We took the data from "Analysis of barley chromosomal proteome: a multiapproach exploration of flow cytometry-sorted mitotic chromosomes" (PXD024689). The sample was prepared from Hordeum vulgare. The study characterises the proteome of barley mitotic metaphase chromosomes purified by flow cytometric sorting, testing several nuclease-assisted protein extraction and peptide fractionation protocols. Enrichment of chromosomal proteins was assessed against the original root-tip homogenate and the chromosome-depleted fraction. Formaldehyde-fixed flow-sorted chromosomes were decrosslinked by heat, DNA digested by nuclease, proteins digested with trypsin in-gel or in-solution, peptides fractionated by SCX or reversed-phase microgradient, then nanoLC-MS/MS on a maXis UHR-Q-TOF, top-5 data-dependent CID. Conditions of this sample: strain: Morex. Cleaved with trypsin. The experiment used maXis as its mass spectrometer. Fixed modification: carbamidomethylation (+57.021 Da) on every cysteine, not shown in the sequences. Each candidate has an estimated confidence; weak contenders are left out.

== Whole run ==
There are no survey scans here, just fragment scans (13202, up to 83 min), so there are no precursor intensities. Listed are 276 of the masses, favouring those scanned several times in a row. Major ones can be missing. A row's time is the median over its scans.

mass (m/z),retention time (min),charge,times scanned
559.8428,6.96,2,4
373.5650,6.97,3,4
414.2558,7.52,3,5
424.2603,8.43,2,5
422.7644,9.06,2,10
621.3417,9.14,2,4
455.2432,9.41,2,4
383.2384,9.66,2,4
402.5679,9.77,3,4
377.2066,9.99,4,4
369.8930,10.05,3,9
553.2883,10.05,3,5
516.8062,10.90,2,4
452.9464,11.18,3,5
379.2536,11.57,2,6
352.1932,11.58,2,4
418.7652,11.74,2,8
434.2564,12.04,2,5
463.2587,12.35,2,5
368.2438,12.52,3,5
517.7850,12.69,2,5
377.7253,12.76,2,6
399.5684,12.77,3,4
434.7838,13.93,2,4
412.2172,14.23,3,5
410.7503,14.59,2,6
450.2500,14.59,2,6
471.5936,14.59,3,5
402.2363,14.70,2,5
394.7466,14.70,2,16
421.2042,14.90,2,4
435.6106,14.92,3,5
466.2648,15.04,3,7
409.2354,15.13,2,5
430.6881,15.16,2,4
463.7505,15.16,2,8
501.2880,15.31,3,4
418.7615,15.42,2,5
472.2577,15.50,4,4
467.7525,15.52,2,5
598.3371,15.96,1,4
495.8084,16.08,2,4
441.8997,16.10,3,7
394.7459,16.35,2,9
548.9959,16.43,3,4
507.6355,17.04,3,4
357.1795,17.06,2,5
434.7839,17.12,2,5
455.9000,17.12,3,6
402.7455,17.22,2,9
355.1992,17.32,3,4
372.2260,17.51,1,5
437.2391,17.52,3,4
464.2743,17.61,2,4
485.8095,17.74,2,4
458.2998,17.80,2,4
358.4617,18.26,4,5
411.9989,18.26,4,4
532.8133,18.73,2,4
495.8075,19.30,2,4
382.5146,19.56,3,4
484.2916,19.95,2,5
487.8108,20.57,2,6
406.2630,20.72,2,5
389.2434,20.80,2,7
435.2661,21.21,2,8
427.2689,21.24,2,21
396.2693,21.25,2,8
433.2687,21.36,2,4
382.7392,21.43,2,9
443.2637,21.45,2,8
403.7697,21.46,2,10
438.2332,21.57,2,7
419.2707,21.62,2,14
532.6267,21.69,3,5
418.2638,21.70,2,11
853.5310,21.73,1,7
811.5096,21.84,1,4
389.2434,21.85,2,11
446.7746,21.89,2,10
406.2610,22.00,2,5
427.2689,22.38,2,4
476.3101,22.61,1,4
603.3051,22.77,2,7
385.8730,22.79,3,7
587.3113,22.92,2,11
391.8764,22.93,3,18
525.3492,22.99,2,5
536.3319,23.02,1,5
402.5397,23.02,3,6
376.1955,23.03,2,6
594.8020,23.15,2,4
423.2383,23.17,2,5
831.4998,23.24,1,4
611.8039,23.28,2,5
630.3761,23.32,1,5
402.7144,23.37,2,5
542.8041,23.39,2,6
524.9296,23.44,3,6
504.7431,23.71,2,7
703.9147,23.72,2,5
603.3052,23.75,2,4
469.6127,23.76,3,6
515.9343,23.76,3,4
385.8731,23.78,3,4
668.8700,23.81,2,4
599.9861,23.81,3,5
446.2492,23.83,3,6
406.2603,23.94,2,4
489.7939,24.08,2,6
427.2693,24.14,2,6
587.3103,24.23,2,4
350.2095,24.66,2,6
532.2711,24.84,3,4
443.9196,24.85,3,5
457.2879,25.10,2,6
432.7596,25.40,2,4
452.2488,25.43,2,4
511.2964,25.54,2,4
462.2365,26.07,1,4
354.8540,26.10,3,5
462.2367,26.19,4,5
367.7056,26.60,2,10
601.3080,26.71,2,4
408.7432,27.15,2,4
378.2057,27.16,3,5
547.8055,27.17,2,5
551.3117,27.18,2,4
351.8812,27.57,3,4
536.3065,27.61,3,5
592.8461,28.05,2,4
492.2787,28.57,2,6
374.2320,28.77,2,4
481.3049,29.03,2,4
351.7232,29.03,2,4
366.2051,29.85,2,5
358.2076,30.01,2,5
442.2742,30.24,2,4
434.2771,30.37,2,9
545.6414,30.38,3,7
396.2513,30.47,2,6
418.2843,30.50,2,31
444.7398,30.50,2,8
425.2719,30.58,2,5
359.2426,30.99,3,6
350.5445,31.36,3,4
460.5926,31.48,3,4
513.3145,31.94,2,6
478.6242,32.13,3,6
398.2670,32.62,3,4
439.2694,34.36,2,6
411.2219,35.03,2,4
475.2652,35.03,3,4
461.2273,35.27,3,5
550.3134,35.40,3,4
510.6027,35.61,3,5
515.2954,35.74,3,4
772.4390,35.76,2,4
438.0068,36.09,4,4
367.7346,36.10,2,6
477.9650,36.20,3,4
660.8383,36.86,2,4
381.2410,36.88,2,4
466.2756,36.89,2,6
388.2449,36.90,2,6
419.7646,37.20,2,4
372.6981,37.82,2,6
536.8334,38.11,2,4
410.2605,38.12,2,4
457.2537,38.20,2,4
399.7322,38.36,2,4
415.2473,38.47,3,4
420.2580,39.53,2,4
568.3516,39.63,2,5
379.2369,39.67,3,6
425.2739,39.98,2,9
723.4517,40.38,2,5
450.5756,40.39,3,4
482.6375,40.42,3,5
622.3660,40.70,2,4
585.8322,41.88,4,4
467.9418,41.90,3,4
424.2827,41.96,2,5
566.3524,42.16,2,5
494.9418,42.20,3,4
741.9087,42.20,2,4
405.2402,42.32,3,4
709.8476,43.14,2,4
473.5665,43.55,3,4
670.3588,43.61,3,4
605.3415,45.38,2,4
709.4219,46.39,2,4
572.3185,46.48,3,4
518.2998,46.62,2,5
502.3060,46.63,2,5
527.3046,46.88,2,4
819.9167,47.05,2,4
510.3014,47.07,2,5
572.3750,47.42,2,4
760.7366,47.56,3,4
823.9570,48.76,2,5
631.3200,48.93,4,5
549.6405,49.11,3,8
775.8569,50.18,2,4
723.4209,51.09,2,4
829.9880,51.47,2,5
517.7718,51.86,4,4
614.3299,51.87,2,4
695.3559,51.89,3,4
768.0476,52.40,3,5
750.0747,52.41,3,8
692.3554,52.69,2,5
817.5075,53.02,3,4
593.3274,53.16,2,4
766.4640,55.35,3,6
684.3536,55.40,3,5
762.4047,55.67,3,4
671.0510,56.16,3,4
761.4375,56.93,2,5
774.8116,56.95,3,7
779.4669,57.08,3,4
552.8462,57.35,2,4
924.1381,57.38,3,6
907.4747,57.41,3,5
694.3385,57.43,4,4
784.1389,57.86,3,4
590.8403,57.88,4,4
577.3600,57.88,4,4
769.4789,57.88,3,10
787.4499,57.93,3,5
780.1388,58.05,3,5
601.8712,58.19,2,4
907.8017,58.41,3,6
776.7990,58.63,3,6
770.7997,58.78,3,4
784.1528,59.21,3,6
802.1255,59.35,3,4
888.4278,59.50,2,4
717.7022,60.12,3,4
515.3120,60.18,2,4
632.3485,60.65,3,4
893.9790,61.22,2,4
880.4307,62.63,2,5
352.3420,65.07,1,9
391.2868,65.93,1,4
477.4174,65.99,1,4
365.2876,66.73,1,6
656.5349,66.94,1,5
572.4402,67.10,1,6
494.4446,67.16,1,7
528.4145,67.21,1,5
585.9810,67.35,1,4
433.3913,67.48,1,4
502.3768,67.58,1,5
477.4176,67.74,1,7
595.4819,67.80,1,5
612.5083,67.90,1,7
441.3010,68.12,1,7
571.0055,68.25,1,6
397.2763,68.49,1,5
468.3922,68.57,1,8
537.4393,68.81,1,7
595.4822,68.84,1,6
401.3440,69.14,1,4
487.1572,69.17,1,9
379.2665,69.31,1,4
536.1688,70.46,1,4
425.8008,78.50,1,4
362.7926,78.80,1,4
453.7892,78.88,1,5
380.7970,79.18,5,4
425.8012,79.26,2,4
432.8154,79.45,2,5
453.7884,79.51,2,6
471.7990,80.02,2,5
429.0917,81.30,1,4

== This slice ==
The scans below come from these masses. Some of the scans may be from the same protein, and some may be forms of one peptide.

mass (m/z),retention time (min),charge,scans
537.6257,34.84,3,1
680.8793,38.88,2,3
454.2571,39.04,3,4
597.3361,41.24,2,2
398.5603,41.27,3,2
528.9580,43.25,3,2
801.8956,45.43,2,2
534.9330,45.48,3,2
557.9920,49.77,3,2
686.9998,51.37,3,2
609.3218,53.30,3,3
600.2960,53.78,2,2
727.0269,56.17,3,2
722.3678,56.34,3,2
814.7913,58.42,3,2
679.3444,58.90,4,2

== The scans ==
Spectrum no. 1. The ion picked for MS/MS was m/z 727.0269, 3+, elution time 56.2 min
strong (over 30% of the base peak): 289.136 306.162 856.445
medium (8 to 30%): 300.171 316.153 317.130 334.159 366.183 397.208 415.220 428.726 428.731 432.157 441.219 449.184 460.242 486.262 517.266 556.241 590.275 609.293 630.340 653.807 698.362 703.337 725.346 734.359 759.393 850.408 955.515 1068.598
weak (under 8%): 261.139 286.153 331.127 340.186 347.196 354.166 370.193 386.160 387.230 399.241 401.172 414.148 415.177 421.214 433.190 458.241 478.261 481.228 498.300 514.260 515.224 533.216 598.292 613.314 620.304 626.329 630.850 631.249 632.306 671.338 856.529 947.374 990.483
Marked peaks:
m/z 856.445: y8
m/z 306.162: a2
m/z 334.159: b2
m/z 517.266: y5
m/z 955.515: y9
m/z 428.726: y8²⁺
m/z 609.293: int PELGPD
m/z 460.242: y4
m/z 759.393: y7
m/z 653.807: b10-NH3²⁺
m/z 556.241: b8²⁺
m/z 397.208: int PELG
m/z 1068.598: y10
m/z 449.184: b3
m/z 331.127: int DTN
m/z 478.261: y9²⁺
m/z 415.177: int NYH
m/z 340.186: int PEL
m/z 947.374: b7-NH3
Peptide: WFDTNYHFIVPELGPDTK 0.99
Protein: 5-methyltetrahydropteroyltriglutamate--homocysteine S-methyltransferase (LOC123397666, A0A8I6XN02)

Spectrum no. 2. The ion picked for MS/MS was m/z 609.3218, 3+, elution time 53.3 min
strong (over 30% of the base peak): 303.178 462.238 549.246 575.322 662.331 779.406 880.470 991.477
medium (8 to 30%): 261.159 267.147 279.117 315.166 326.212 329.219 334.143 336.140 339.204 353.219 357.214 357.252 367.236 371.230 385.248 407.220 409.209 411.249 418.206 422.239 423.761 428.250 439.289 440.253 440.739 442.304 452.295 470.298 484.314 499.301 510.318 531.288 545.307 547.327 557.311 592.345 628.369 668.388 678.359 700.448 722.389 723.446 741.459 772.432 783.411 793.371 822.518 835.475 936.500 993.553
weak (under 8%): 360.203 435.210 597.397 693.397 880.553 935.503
Marked peaks:
m/z 303.178: y2
m/z 549.246: y4
m/z 991.477: y8
m/z 662.331: y5
m/z 462.238: int FGEK
m/z 371.230: int EKI
m/z 418.206: y3
m/z 428.250: int GEKI
m/z 353.219: int EKI-H2O
m/z 315.166: int GEK
m/z 722.389: b6
m/z 261.159: b2
m/z 793.371: y6
m/z 835.475: b7
m/z 334.143: int FGE
Peptide: IFFGEKIPTMIMDQR 0.99
Protein: Predicted protein (LOC123448534, F2D270)

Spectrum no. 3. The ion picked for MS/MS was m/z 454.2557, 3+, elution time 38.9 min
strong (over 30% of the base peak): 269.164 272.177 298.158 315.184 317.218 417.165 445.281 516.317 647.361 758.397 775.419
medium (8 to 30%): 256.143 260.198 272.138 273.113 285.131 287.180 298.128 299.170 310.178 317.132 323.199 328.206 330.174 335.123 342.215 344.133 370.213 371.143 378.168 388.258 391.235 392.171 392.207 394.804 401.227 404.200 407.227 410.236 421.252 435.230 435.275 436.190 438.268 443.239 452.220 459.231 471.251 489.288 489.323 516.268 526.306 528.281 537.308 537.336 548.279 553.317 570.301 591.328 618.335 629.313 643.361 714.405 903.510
Marked peaks:
m/z 445.281: y5
m/z 647.361: y7
m/z 775.419: y8
m/z 516.317: y6
m/z 758.397: y8-NH3
m/z 317.218: y3
m/z 388.258: y4
m/z 714.405: b6
m/z 260.198: y2
m/z 903.510: y9
Peptide: ASIWKQMAGAGIK 0.99
Protein: 5-methyltetrahydropteroyltriglutamate--homocysteine S-methyltransferase (LOC123397666, A0A8I6XN02)

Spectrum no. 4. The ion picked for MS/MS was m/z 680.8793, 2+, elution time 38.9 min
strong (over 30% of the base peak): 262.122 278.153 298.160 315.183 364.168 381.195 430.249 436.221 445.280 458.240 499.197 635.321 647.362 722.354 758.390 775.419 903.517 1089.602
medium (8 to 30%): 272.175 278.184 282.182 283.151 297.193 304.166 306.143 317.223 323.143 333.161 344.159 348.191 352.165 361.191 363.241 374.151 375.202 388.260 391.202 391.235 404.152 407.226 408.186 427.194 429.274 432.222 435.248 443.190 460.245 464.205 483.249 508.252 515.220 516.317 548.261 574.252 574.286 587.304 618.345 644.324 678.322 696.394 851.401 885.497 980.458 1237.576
Same neutral mass as scan 3, at another charge and at about the same time. The peaks in common include scan 3's y3, y4, y5, y6, y7, y8 and y9.
Marked peaks:
m/z 775.419: y8
m/z 903.517: y9
m/z 445.280: y5
m/z 647.362: y7
m/z 430.249: a4
m/z 458.240: b4
m/z 758.390: y8-NH3
m/z 1089.602: y10
m/z 516.317: y6
m/z 317.223: y3
m/z 388.260: y4
m/z 574.286: int WKQM
m/z 696.394: b6-H2O
Peptide: ASIWKQMAGAGIK 0.99
Protein: 5-methyltetrahydropteroyltriglutamate--homocysteine S-methyltransferase (LOC123397666, A0A8I6XN02)

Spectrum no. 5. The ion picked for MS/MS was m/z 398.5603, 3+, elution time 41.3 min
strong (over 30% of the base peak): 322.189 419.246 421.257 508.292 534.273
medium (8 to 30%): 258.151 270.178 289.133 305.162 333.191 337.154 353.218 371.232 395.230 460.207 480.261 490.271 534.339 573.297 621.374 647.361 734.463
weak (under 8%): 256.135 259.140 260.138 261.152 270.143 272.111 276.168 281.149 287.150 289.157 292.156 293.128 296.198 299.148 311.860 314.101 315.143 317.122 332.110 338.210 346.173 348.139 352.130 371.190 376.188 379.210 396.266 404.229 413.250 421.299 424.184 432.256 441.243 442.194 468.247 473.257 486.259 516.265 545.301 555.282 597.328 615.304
Marked peaks:
m/z 508.292: y4
m/z 322.189: y2
m/z 421.257: y3
m/z 621.374: y5
m/z 305.162: y2-NH3
m/z 573.297: b5
m/z 371.232: int EKL
m/z 460.207: b4
m/z 734.463: y6
m/z 490.271: y4-H2O
m/z 353.218: int EKL-H2O
m/z 442.194: b4-H2O
m/z 287.150: b5²⁺
m/z 332.110: b3
m/z 404.229: y3-NH3
m/z 314.101: b3-H2O
m/z 555.282: b5-H2O
m/z 486.259: int DEKL
m/z 545.301: y9-NH3²⁺
Peptide: SDEKLLSVFR 0.99
Protein: 5-methyltetrahydropteroyltriglutamate--homocysteine S-methyltransferase (LOC123397666, A0A8I6XN02)

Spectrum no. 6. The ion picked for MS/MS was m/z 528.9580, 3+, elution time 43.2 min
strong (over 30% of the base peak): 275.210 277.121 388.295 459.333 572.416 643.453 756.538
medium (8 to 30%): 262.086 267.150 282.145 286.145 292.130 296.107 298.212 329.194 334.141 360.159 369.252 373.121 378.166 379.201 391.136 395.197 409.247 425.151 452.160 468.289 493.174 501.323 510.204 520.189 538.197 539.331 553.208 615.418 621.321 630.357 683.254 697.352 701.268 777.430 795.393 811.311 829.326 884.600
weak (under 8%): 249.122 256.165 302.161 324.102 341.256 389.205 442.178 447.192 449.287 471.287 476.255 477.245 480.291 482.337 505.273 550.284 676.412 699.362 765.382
Marked peaks:
m/z 643.453: y6
m/z 572.416: y5
m/z 459.333: y4
m/z 277.121: b2
m/z 756.538: y7
m/z 275.210: y2
m/z 388.295: y3
m/z 538.197: b4
m/z 553.208: int TCYQ
m/z 520.189: b4-H2O
m/z 369.252: int IALA
m/z 296.107: int CY-CO
m/z 829.326: b6
m/z 378.166: b3
m/z 811.311: b6-H2O
m/z 701.268: b5
m/z 510.204: a4
m/z 292.130: int YQ
m/z 452.160: int CYQ
m/z 360.159: b3-H2O
m/z 884.600: y8
m/z 683.254: b5-H2O
m/z 425.151: int TCY
m/z 262.086: int TC
m/z 324.102: int CY
m/z 476.255: int YQIA
m/z 249.122: a2
m/z 256.165: int ALA
Peptide: FETCYQIALAIKK 0.99
Protein: 5-methyltetrahydropteroyltriglutamate--homocysteine S-methyltransferase (LOC123397666, A0A8I6XN02)

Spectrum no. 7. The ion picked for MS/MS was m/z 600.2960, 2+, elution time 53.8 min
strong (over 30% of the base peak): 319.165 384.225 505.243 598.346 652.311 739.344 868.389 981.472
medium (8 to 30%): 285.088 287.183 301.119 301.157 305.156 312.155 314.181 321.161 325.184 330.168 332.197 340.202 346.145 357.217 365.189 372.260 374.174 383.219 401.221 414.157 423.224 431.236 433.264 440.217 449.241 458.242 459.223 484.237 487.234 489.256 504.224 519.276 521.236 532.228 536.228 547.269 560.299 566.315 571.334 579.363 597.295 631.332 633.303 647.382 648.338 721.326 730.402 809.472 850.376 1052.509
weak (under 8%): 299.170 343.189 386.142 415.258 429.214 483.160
Marked peaks:
m/z 739.344: y6
m/z 505.243: y4
m/z 319.165: y3
m/z 868.389: y7
m/z 981.472: y8
m/z 652.311: y5
m/z 332.197: b3
m/z 850.376: y7-H2O
m/z 330.168: int LES
m/z 1052.509: y9
m/z 312.155: int LES-H2O
m/z 487.234: y4-H2O
Peptide: FALESFWDGK 0.99
Protein: 5-methyltetrahydropteroyltriglutamate--homocysteine S-methyltransferase (LOC123397666, A0A8I6XN02)

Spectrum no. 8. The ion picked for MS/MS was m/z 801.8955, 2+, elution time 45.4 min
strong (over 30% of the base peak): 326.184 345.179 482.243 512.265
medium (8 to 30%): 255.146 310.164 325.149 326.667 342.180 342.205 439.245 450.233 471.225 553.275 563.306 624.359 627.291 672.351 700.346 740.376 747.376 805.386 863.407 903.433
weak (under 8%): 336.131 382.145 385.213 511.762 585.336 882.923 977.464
Marked peaks:
m/z 512.265: y4
m/z 482.243: b4
m/z 326.184: y3
m/z 345.179: b3
m/z 627.291: y5
m/z 553.275: b5
m/z 903.433: y7
m/z 700.346: b6
m/z 255.146: y2
m/z 672.351: a6
m/z 863.407: b7
m/z 740.376: y6
Peptide: KSEHAFYLDWAVH 0.99
Protein: 5-methyltetrahydropteroyltriglutamate--homocysteine S-methyltransferase (LOC123397666, A0A8I6XN02)

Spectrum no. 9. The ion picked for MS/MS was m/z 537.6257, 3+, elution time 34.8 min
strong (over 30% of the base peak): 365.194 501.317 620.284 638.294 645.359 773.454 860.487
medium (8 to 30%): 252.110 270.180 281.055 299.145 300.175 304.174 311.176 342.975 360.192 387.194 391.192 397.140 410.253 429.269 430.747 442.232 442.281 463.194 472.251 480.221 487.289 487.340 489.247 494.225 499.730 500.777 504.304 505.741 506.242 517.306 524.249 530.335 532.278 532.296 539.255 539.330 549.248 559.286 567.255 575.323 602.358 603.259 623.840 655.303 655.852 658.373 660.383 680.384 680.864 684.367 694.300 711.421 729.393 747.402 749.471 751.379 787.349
Marked peaks:
m/z 860.487: y7
m/z 645.359: y5
m/z 638.294: b6
m/z 620.284: b6-H2O
m/z 773.454: y6
m/z 365.194: b3
m/z 567.255: b5
m/z 530.335: y4
m/z 751.379: b7
m/z 480.221: b4
m/z 623.840: y11²⁺
m/z 252.110: b2
m/z 430.747: y7²⁺
m/z 487.289: y8²⁺
m/z 680.384: y12²⁺
m/z 463.194: b4-NH3
m/z 549.248: b5-H2O
Peptide: NHLDSALSKDRLEI 0.99
Protein: Predicted protein (LOC123448534, F2D270)

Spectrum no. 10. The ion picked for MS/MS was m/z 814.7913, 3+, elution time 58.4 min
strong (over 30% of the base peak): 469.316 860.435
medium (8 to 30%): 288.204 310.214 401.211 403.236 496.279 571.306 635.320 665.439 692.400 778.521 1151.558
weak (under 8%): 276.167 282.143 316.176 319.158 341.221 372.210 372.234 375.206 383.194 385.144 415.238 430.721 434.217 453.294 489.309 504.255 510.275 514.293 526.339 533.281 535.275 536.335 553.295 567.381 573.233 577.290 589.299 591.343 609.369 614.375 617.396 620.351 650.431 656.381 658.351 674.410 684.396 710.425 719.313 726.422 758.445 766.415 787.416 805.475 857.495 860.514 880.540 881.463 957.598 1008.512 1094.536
Marked peaks:
m/z 860.435: y7
m/z 469.316: b4
m/z 778.521: b7
m/z 288.204: y2
m/z 1151.558: y10
m/z 310.214: int LPV
m/z 403.236: y3
m/z 635.320: y5
m/z 665.439: b6
m/z 1094.536: y9
m/z 430.721: y7²⁺
m/z 341.221: int LNL
m/z 573.233: int PQTMD
m/z 504.255: y8²⁺
m/z 514.293: int PTTTI
m/z 609.369: int PVLPTT
Peptide: KLNLPVLPTTTIGSFPQTMDLR 0.90
Protein: a variant or close relative of 5-methyltetrahydropteroyltriglutamate--homocysteine S-methyltransferase (LOC123397666, A0A8I6XN02)

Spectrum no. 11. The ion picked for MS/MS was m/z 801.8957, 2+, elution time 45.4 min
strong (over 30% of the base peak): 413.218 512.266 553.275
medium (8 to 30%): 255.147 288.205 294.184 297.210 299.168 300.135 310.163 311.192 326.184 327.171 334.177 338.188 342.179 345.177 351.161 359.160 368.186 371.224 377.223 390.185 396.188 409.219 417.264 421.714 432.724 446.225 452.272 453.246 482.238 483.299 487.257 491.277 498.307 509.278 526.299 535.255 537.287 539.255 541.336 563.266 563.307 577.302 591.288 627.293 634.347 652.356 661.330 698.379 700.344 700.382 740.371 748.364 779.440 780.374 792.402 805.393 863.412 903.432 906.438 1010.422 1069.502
Same precursor as scan 8 and at about the same time. Recurring here: that scan's b6, b7, y2, y3, y4, y5, y6 and y7.
Marked peaks:
m/z 512.266: y4
m/z 553.275: b5
m/z 863.412: b7
m/z 903.432: y7
m/z 482.238: b4
m/z 326.184: y3
m/z 740.371: y6
m/z 627.293: y5
m/z 255.147: y2
m/z 700.344: b6
m/z 345.177: b3
m/z 539.255: int FYLD
m/z 535.255: b5-H2O
m/z 327.171: b3-H2O
Peptide: KSEHAFYLDWAVH 0.99
Protein: 5-methyltetrahydropteroyltriglutamate--homocysteine S-methyltransferase (LOC123397666, A0A8I6XN02)

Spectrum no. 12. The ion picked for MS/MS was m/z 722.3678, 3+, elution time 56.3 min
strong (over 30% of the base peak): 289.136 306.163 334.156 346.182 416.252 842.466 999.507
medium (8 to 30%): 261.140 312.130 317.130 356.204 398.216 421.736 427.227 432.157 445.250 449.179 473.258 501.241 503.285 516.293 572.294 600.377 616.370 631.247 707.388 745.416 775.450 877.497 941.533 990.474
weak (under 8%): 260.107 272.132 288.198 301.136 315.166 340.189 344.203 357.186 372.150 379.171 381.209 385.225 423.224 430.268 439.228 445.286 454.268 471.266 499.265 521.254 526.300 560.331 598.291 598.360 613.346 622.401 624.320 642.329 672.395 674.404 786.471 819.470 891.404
Marked peaks:
m/z 842.466: y8
m/z 306.163: a2
m/z 334.156: b2
m/z 416.252: y4
m/z 421.736: y8²⁺
m/z 616.370: y6
m/z 941.533: y9
m/z 503.285: y5
m/z 449.179: b3
m/z 745.416: y7
m/z 340.189: int PEL
m/z 598.360: y6-H2O
m/z 471.266: y9²⁺
Peptide: WFDTNYHFIVPELSPATK 0.90
Protein: a variant or close relative of 5-methyltetrahydropteroyltriglutamate--homocysteine S-methyltransferase (LOC123397666, A0A8I6XN02)

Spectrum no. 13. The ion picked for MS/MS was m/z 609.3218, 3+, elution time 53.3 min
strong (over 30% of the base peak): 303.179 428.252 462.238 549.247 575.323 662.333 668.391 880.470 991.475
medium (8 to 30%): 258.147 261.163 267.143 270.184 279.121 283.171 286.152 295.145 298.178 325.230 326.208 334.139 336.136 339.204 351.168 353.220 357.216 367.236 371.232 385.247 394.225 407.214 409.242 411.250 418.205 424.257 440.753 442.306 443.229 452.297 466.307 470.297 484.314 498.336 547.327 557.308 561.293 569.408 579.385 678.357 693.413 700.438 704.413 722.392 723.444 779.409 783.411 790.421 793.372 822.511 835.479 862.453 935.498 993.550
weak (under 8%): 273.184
Same precursor as scan 2 and at about the same time. Shared peaks include scan 2's b6, b7, y2, y3, y4, y5, y6 and y8.
Marked peaks:
m/z 303.179: y2
m/z 549.247: y4
m/z 991.475: y8
m/z 662.333: y5
m/z 428.252: int GEKI
m/z 462.238: int FGEK
m/z 371.232: int EKI
m/z 418.205: y3
m/z 334.139: int FGE
m/z 793.372: y6
m/z 722.392: b6
m/z 353.220: int EKI-H2O
m/z 286.152: y2-NH3
m/z 261.163: b2
m/z 835.479: b7
Peptide: IFFGEKIPTMIMDQR 0.99
Protein: Predicted protein (LOC123448534, F2D270)

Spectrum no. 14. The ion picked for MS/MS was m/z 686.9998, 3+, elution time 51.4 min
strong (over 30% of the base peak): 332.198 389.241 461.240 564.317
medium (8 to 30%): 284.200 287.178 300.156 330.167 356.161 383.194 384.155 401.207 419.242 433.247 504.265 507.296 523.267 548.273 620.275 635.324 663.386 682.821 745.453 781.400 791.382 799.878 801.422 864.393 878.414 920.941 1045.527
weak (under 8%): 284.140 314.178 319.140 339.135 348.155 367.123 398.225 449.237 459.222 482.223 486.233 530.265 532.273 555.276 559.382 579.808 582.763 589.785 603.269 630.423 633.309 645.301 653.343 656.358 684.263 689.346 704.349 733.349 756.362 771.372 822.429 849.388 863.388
Marked peaks:
m/z 332.198: b3
m/z 461.240: b4
m/z 389.241: y3
m/z 878.414: y8
m/z 799.878: y14²⁺
m/z 523.267: y10-H2O²⁺
m/z 920.941: y16²⁺
m/z 504.265: y4
m/z 433.247: a4
m/z 1045.527: y10-H2O
m/z 330.167: int LES
m/z 864.393: y15²⁺
m/z 682.821: y12²⁺
m/z 548.273: b5
m/z 401.207: int ALES
m/z 791.382: y7
m/z 704.349: y6
m/z 530.265: b5-H2O
m/z 633.309: y5
m/z 589.785: y11²⁺
m/z 756.362: y13²⁺
m/z 532.273: y10²⁺
Peptide: FALESFWDGKSSAEDLEK 0.99
Protein: 5-methyltetrahydropteroyltriglutamate--homocysteine S-methyltransferase (LOC123397666, A0A8I6XN02)

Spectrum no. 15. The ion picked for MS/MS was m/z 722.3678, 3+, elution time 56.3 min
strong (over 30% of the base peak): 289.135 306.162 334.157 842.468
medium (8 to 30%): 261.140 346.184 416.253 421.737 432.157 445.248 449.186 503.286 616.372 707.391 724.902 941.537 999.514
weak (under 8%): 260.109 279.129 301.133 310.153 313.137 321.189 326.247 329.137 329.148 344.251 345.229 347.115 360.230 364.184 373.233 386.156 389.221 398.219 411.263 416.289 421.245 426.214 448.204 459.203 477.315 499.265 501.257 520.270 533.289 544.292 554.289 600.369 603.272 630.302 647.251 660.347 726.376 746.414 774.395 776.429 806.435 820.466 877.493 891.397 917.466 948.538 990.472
Same precursor as scan 12 and at about the same time. The peaks in common include scan 12's b2, b3, y4, y5, y6, y8, y8²⁺ and y9.
Marked peaks:
m/z 842.468: y8
m/z 306.162: a2
m/z 334.157: b2
m/z 416.253: y4
m/z 503.286: y5
m/z 616.372: y6
m/z 449.186: b3
m/z 421.737: y8²⁺
m/z 941.537: y9
m/z 398.219: int HFI
m/z 301.133: int YH
m/z 360.230: int FIV
m/z 448.204: int YHF
m/z 647.251: b5-NH3
Peptide: WFDTNYHFIVPELSPATK 0.90
Protein: a variant or close relative of 5-methyltetrahydropteroyltriglutamate--homocysteine S-methyltransferase (LOC123397666, A0A8I6XN02)

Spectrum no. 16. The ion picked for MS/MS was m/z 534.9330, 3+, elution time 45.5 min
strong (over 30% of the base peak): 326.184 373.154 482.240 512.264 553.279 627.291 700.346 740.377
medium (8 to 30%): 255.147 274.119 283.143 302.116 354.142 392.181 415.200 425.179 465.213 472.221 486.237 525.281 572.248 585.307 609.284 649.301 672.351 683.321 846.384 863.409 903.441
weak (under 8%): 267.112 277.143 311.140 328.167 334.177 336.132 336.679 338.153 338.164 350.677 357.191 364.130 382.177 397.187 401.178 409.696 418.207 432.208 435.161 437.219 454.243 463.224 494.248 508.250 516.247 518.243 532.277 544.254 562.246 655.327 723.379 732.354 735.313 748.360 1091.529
Same neutral mass as scan 11, in a different charge state and at about the same time. Shared peaks include that scan's b6, b7, y2, y3, y4, y5, y6 and y7.
Marked peaks:
m/z 512.264: y4
m/z 627.291: y5
m/z 553.279: b5
m/z 700.346: b6
m/z 740.377: y6
m/z 373.154: int DWA
m/z 482.240: b4
m/z 326.184: y3
m/z 486.237: int LDWA
m/z 302.116: int DW
m/z 863.409: b7
m/z 683.321: b6-NH3
m/z 354.142: int SEH
m/z 903.441: y7
m/z 425.179: int SEHA
m/z 472.221: int DWAV
m/z 274.119: int DW-CO
m/z 465.213: b4-NH3
m/z 525.281: a5
m/z 672.351: a6
m/z 392.181: int YLD
m/z 255.147: y2
m/z 609.284: y5-H2O
m/z 846.384: b7-NH3
m/z 415.200: int LDW
m/z 432.208: b7²⁺
m/z 382.177: int AFY
m/z 336.132: int SEH-H2O
m/z 277.143: b5²⁺
m/z 350.677: b6²⁺
m/z 311.140: int FY
m/z 454.243: a4
m/z 267.112: int EH
m/z 1091.529: b9
m/z 463.224: y11³⁺
Peptide: KSEHAFYLDWAVH 0.99
Protein: 5-methyltetrahydropteroyltriglutamate--homocysteine S-methyltransferase (LOC123397666, A0A8I6XN02)

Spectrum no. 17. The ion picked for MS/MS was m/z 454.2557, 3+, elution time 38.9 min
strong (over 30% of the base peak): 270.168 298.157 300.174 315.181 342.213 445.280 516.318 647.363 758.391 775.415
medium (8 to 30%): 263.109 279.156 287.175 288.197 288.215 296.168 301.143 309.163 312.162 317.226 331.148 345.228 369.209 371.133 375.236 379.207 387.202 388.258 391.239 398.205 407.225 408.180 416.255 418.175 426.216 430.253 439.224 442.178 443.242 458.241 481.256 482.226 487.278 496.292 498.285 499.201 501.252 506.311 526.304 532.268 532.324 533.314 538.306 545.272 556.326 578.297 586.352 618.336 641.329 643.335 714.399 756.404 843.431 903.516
The same precursor as scan 3 and at about the same time. Shared peaks include that scan's b6, y4, y5, y6, y7, y8 and y9.
Marked peaks:
m/z 516.318: y6
m/z 445.280: y5
m/z 775.415: y8
m/z 758.391: y8-NH3
m/z 647.363: y7
m/z 903.516: y9
m/z 714.399: b6
m/z 388.258: y4
m/z 443.242: int WKQ
m/z 556.326: int IWKQ
m/z 331.148: int QMA
m/z 458.241: b4
Peptide: ASIWKQMAGAGIK 0.99
Protein: 5-methyltetrahydropteroyltriglutamate--homocysteine S-methyltransferase (LOC123397666, A0A8I6XN02)

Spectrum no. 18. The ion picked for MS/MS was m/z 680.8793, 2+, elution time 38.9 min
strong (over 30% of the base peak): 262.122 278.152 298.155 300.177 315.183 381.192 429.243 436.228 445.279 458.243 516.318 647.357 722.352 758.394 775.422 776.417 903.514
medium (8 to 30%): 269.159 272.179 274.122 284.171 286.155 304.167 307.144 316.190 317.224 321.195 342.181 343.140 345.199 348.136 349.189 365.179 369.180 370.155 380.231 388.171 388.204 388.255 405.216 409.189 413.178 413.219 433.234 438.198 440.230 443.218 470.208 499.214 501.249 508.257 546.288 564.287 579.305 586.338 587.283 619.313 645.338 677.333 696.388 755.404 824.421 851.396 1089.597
The same precursor as scan 4 and at about the same time. Recurring here: scan 4's y3, y4, y5, y6, y7, y8, y9 and y10.
Marked peaks:
m/z 445.279: y5
m/z 458.243: b4
m/z 647.357: y7
m/z 516.318: y6
m/z 903.514: y9
m/z 775.422: y8
m/z 758.394: y8-NH3
m/z 1089.597: y10
m/z 317.224: y3
m/z 440.230: b4-H2O
m/z 586.338: b5
m/z 696.388: b6-H2O
m/z 388.255: y4
m/z 349.189: b6-NH3²⁺
m/z 388.204: int KQM
Peptide: ASIWKQMAGAGIK 0.99
Protein: 5-methyltetrahydropteroyltriglutamate--homocysteine S-methyltransferase (LOC123397666, A0A8I6XN02)

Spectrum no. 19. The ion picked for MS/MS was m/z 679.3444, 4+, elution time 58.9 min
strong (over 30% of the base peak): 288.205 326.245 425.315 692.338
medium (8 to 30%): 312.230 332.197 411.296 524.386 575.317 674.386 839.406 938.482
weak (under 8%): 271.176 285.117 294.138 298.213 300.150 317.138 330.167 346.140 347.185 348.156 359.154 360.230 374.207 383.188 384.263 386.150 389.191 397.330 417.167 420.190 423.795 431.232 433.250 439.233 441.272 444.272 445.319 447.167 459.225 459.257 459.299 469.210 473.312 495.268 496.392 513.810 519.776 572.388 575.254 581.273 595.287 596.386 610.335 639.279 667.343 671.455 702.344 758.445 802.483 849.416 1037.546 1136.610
Marked peaks:
m/z 288.205: y2
m/z 674.386: y6
m/z 575.317: y5
m/z 332.197: b3
m/z 330.167: int LES
m/z 802.483: y7
m/z 271.176: y2-NH3
m/z 374.207: int KSSA
Peptide: FALESFWDGKSSAEDLEKVATDLR 0.60; alternatively none of these 0.40
Protein: 5-methyltetrahydropteroyltriglutamate--homocysteine S-methyltransferase (LOC123397666, A0A8I6XN02), if the peptide is right

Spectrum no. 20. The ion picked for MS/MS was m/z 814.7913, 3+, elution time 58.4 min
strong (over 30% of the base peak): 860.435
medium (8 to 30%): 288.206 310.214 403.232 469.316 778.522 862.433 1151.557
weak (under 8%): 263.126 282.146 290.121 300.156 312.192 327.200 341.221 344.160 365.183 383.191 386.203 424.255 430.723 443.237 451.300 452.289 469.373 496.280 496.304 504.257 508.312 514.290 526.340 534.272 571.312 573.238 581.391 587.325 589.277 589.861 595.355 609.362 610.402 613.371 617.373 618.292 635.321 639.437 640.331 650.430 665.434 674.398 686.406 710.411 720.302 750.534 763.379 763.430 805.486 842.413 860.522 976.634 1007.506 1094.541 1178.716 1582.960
The same precursor as scan 10 and at about the same time. Recurring here: scan 10's y2, y3, y5, y7, y7²⁺, y8²⁺, y9 and y10.
Marked peaks:
m/z 860.435: y7
m/z 469.316: b4
m/z 778.522: b7
m/z 288.206: y2
m/z 310.214: int LPV
m/z 1151.557: y10
m/z 403.232: y3
m/z 665.434: b6
m/z 635.321: y5
m/z 452.289: b4-NH3
m/z 1094.541: y9
m/z 1007.506: y8
m/z 763.379: y6
m/z 430.723: y7²⁺
m/z 571.312: int PTTTIG
m/z 282.146: int PTT-H2O
m/z 508.312: int PVLPT
m/z 589.861: b11²⁺
m/z 300.156: int PTT
m/z 534.272: y4
m/z 312.192: int LPT
m/z 573.238: int PQTMD
m/z 386.203: y3-NH3
m/z 609.362: int PVLPTT
m/z 514.290: int PTTTI
m/z 424.255: int NLPV
m/z 1178.716: b11
m/z 842.413: y7-H2O
m/z 451.300: b4-H2O
m/z 976.634: b9
m/z 504.257: y8²⁺
m/z 618.292: y5-NH3
m/z 341.221: int LNL
Peptide: KLNLPVLPTTTIGSFPQTMDLR 0.99
Protein: a variant or close relative of 5-methyltetrahydropteroyltriglutamate--homocysteine S-methyltransferase (LOC123397666, A0A8I6XN02)

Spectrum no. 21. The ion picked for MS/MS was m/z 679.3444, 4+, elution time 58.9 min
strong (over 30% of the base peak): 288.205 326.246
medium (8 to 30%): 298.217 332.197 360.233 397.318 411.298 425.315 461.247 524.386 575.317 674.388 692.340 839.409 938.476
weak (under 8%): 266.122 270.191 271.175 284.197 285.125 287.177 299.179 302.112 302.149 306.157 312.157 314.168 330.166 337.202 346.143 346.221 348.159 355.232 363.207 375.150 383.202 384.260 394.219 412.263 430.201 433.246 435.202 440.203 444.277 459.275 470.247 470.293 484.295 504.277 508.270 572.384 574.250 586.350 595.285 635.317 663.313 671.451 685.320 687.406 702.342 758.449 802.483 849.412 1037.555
Marked peaks:
m/z 288.205: y2
m/z 674.388: y6
m/z 575.317: y5
m/z 332.197: b3
m/z 461.247: b4
m/z 802.483: y7
m/z 271.175: y2-NH3
m/z 504.277: y4
m/z 330.166: int LES
m/z 433.246: a4
m/z 375.150: int SSAE
m/z 312.157: int LES-H2O
Peptide: FALESFWDGKSSAEDLEKVATDLR 0.90
Protein: 5-methyltetrahydropteroyltriglutamate--homocysteine S-methyltransferase (LOC123397666, A0A8I6XN02)

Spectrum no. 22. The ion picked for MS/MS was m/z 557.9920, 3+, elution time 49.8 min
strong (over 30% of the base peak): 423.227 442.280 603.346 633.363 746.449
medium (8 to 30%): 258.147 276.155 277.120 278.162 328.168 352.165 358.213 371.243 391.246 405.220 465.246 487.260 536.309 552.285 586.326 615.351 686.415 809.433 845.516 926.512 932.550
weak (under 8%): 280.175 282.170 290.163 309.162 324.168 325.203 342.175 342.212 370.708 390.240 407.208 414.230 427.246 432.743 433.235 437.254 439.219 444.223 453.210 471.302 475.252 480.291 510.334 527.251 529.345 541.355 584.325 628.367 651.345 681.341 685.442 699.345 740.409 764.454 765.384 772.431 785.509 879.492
Marked peaks:
m/z 633.363: y5
m/z 423.227: y3
m/z 746.449: y6
m/z 603.346: b5
m/z 276.155: y2
m/z 487.260: int PLFE
m/z 358.213: int PLF
m/z 845.516: y7
m/z 258.147: y2-H2O
m/z 586.326: b5-NH3
m/z 536.309: y4
m/z 809.433: b7-H2O
m/z 352.165: int VDH
m/z 371.243: b3-H2O
m/z 932.550: y8
m/z 405.220: y3-H2O
m/z 465.246: int LVDH
m/z 615.351: y5-H2O
m/z 926.512: b8
m/z 277.120: int FE
m/z 740.409: b6
m/z 471.302: b4-NH3
m/z 324.168: int HSV
m/z 370.708: b6²⁺
m/z 772.431: y13²⁺
m/z 414.230: b7²⁺
m/z 437.254: int HSVL
m/z 475.252: int FLVD
Peptide: KFLVDHSVLPLFEK 0.99
Protein: K Homology domain-containing protein (LOC123439185, A0A8I6W6B5)

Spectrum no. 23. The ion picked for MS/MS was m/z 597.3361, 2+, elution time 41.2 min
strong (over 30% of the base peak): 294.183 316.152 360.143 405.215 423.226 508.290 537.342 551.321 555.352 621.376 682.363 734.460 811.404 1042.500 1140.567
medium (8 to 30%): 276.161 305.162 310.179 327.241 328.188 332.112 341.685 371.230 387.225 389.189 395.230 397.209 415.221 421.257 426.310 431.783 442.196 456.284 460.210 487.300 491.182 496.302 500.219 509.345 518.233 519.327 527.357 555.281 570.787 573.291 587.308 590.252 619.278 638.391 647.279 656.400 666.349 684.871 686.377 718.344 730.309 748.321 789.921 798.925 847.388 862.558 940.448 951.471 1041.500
The same neutral mass as scan 5, at another charge and at about the same time. Recurring here: that scan's b3, b4, b5, y3, y4, y5 and y6.
Marked peaks:
m/z 621.376: y5
m/z 734.460: y6
m/z 508.290: y4
m/z 573.291: b5
m/z 555.281: b5-H2O
m/z 686.377: b6
m/z 862.558: y7
m/z 421.257: y3
m/z 496.302: y8²⁺
m/z 460.210: b4
m/z 305.162: y2-NH3
m/z 332.112: b3
m/z 442.196: b4-H2O
m/z 371.230: int EKL
m/z 487.300: y8-H2O²⁺
m/z 431.783: y7²⁺
Peptide: SDEKLLSVFR 0.99
Protein: 5-methyltetrahydropteroyltriglutamate--homocysteine S-methyltransferase (LOC123397666, A0A8I6XN02)

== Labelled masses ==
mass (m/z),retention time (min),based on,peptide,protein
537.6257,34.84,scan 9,NHLDSALSKDRLEI,Predicted protein (F2D270)
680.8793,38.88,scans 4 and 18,ASIWKQMAGAGIK,5-methyltetrahydropteroyltriglutamate--homocysteine S-methyltransferase (A0A8I6XN02)
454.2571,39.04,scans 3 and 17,ASIWKQMAGAGIK,5-methyltetrahydropteroyltriglutamate--homocysteine S-methyltransferase (A0A8I6XN02)
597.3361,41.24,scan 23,SDEKLLSVFR,5-methyltetrahydropteroyltriglutamate--homocysteine S-methyltransferase (A0A8I6XN02)
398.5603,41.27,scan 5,SDEKLLSVFR,5-methyltetrahydropteroyltriglutamate--homocysteine S-methyltransferase (A0A8I6XN02)
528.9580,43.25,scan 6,FETCYQIALAIKK,5-methyltetrahydropteroyltriglutamate--homocysteine S-methyltransferase (A0A8I6XN02)
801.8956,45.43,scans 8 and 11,KSEHAFYLDWAVH,5-methyltetrahydropteroyltriglutamate--homocysteine S-methyltransferase (A0A8I6XN02)
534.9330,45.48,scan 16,KSEHAFYLDWAVH,5-methyltetrahydropteroyltriglutamate--homocysteine S-methyltransferase (A0A8I6XN02)
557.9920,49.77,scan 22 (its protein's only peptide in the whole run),KFLVDHSVLPLFEK,K Homology domain-containing protein (A0A8I6W6B5) (rests on one peptide)
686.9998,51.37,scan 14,FALESFWDGKSSAEDLEK,5-methyltetrahydropteroyltriglutamate--homocysteine S-methyltransferase (A0A8I6XN02)
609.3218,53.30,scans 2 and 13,IFFGEKIPTMIMDQR,Predicted protein (F2D270)
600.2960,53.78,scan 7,FALESFWDGK,5-methyltetrahydropteroyltriglutamate--homocysteine S-methyltransferase (A0A8I6XN02)
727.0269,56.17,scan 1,WFDTNYHFIVPELGPDTK,5-methyltetrahydropteroyltriglutamate--homocysteine S-methyltransferase (A0A8I6XN02)
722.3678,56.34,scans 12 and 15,WFDTNYHFIVPELSPATK,a variant or close relative of 5-methyltetrahydropteroyltriglutamate--homocysteine S-methyltransferase (A0A8I6XN02)
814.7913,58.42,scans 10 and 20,KLNLPVLPTTTIGSFPQTMDLR,a variant or close relative of 5-methyltetrahydropteroyltriglutamate--homocysteine S-methyltransferase (A0A8I6XN02)
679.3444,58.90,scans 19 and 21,FALESFWDGKSSAEDLEKVATDLR,5-methyltetrahydropteroyltriglutamate--homocysteine S-methyltransferase (A0A8I6XN02)

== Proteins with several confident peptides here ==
- Scans 1, 3, 4, 5, 6, 7, 8, 10, 11, 12, 14, 15, 16, 17, 18, 20, 21 and 23: 10 peptides of 5-methyltetrahydropteroyltriglutamate--homocysteine S-methyltransferase (LOC123397666, A0A8I6XN02) or of its close relatives. Scan 19 may belong here too.
- Scans 2, 9 and 13: 2 peptides of Predicted protein (LOC123448534, F2D270). These scans cover residues 335-349 and 353-366 of its 366 residues.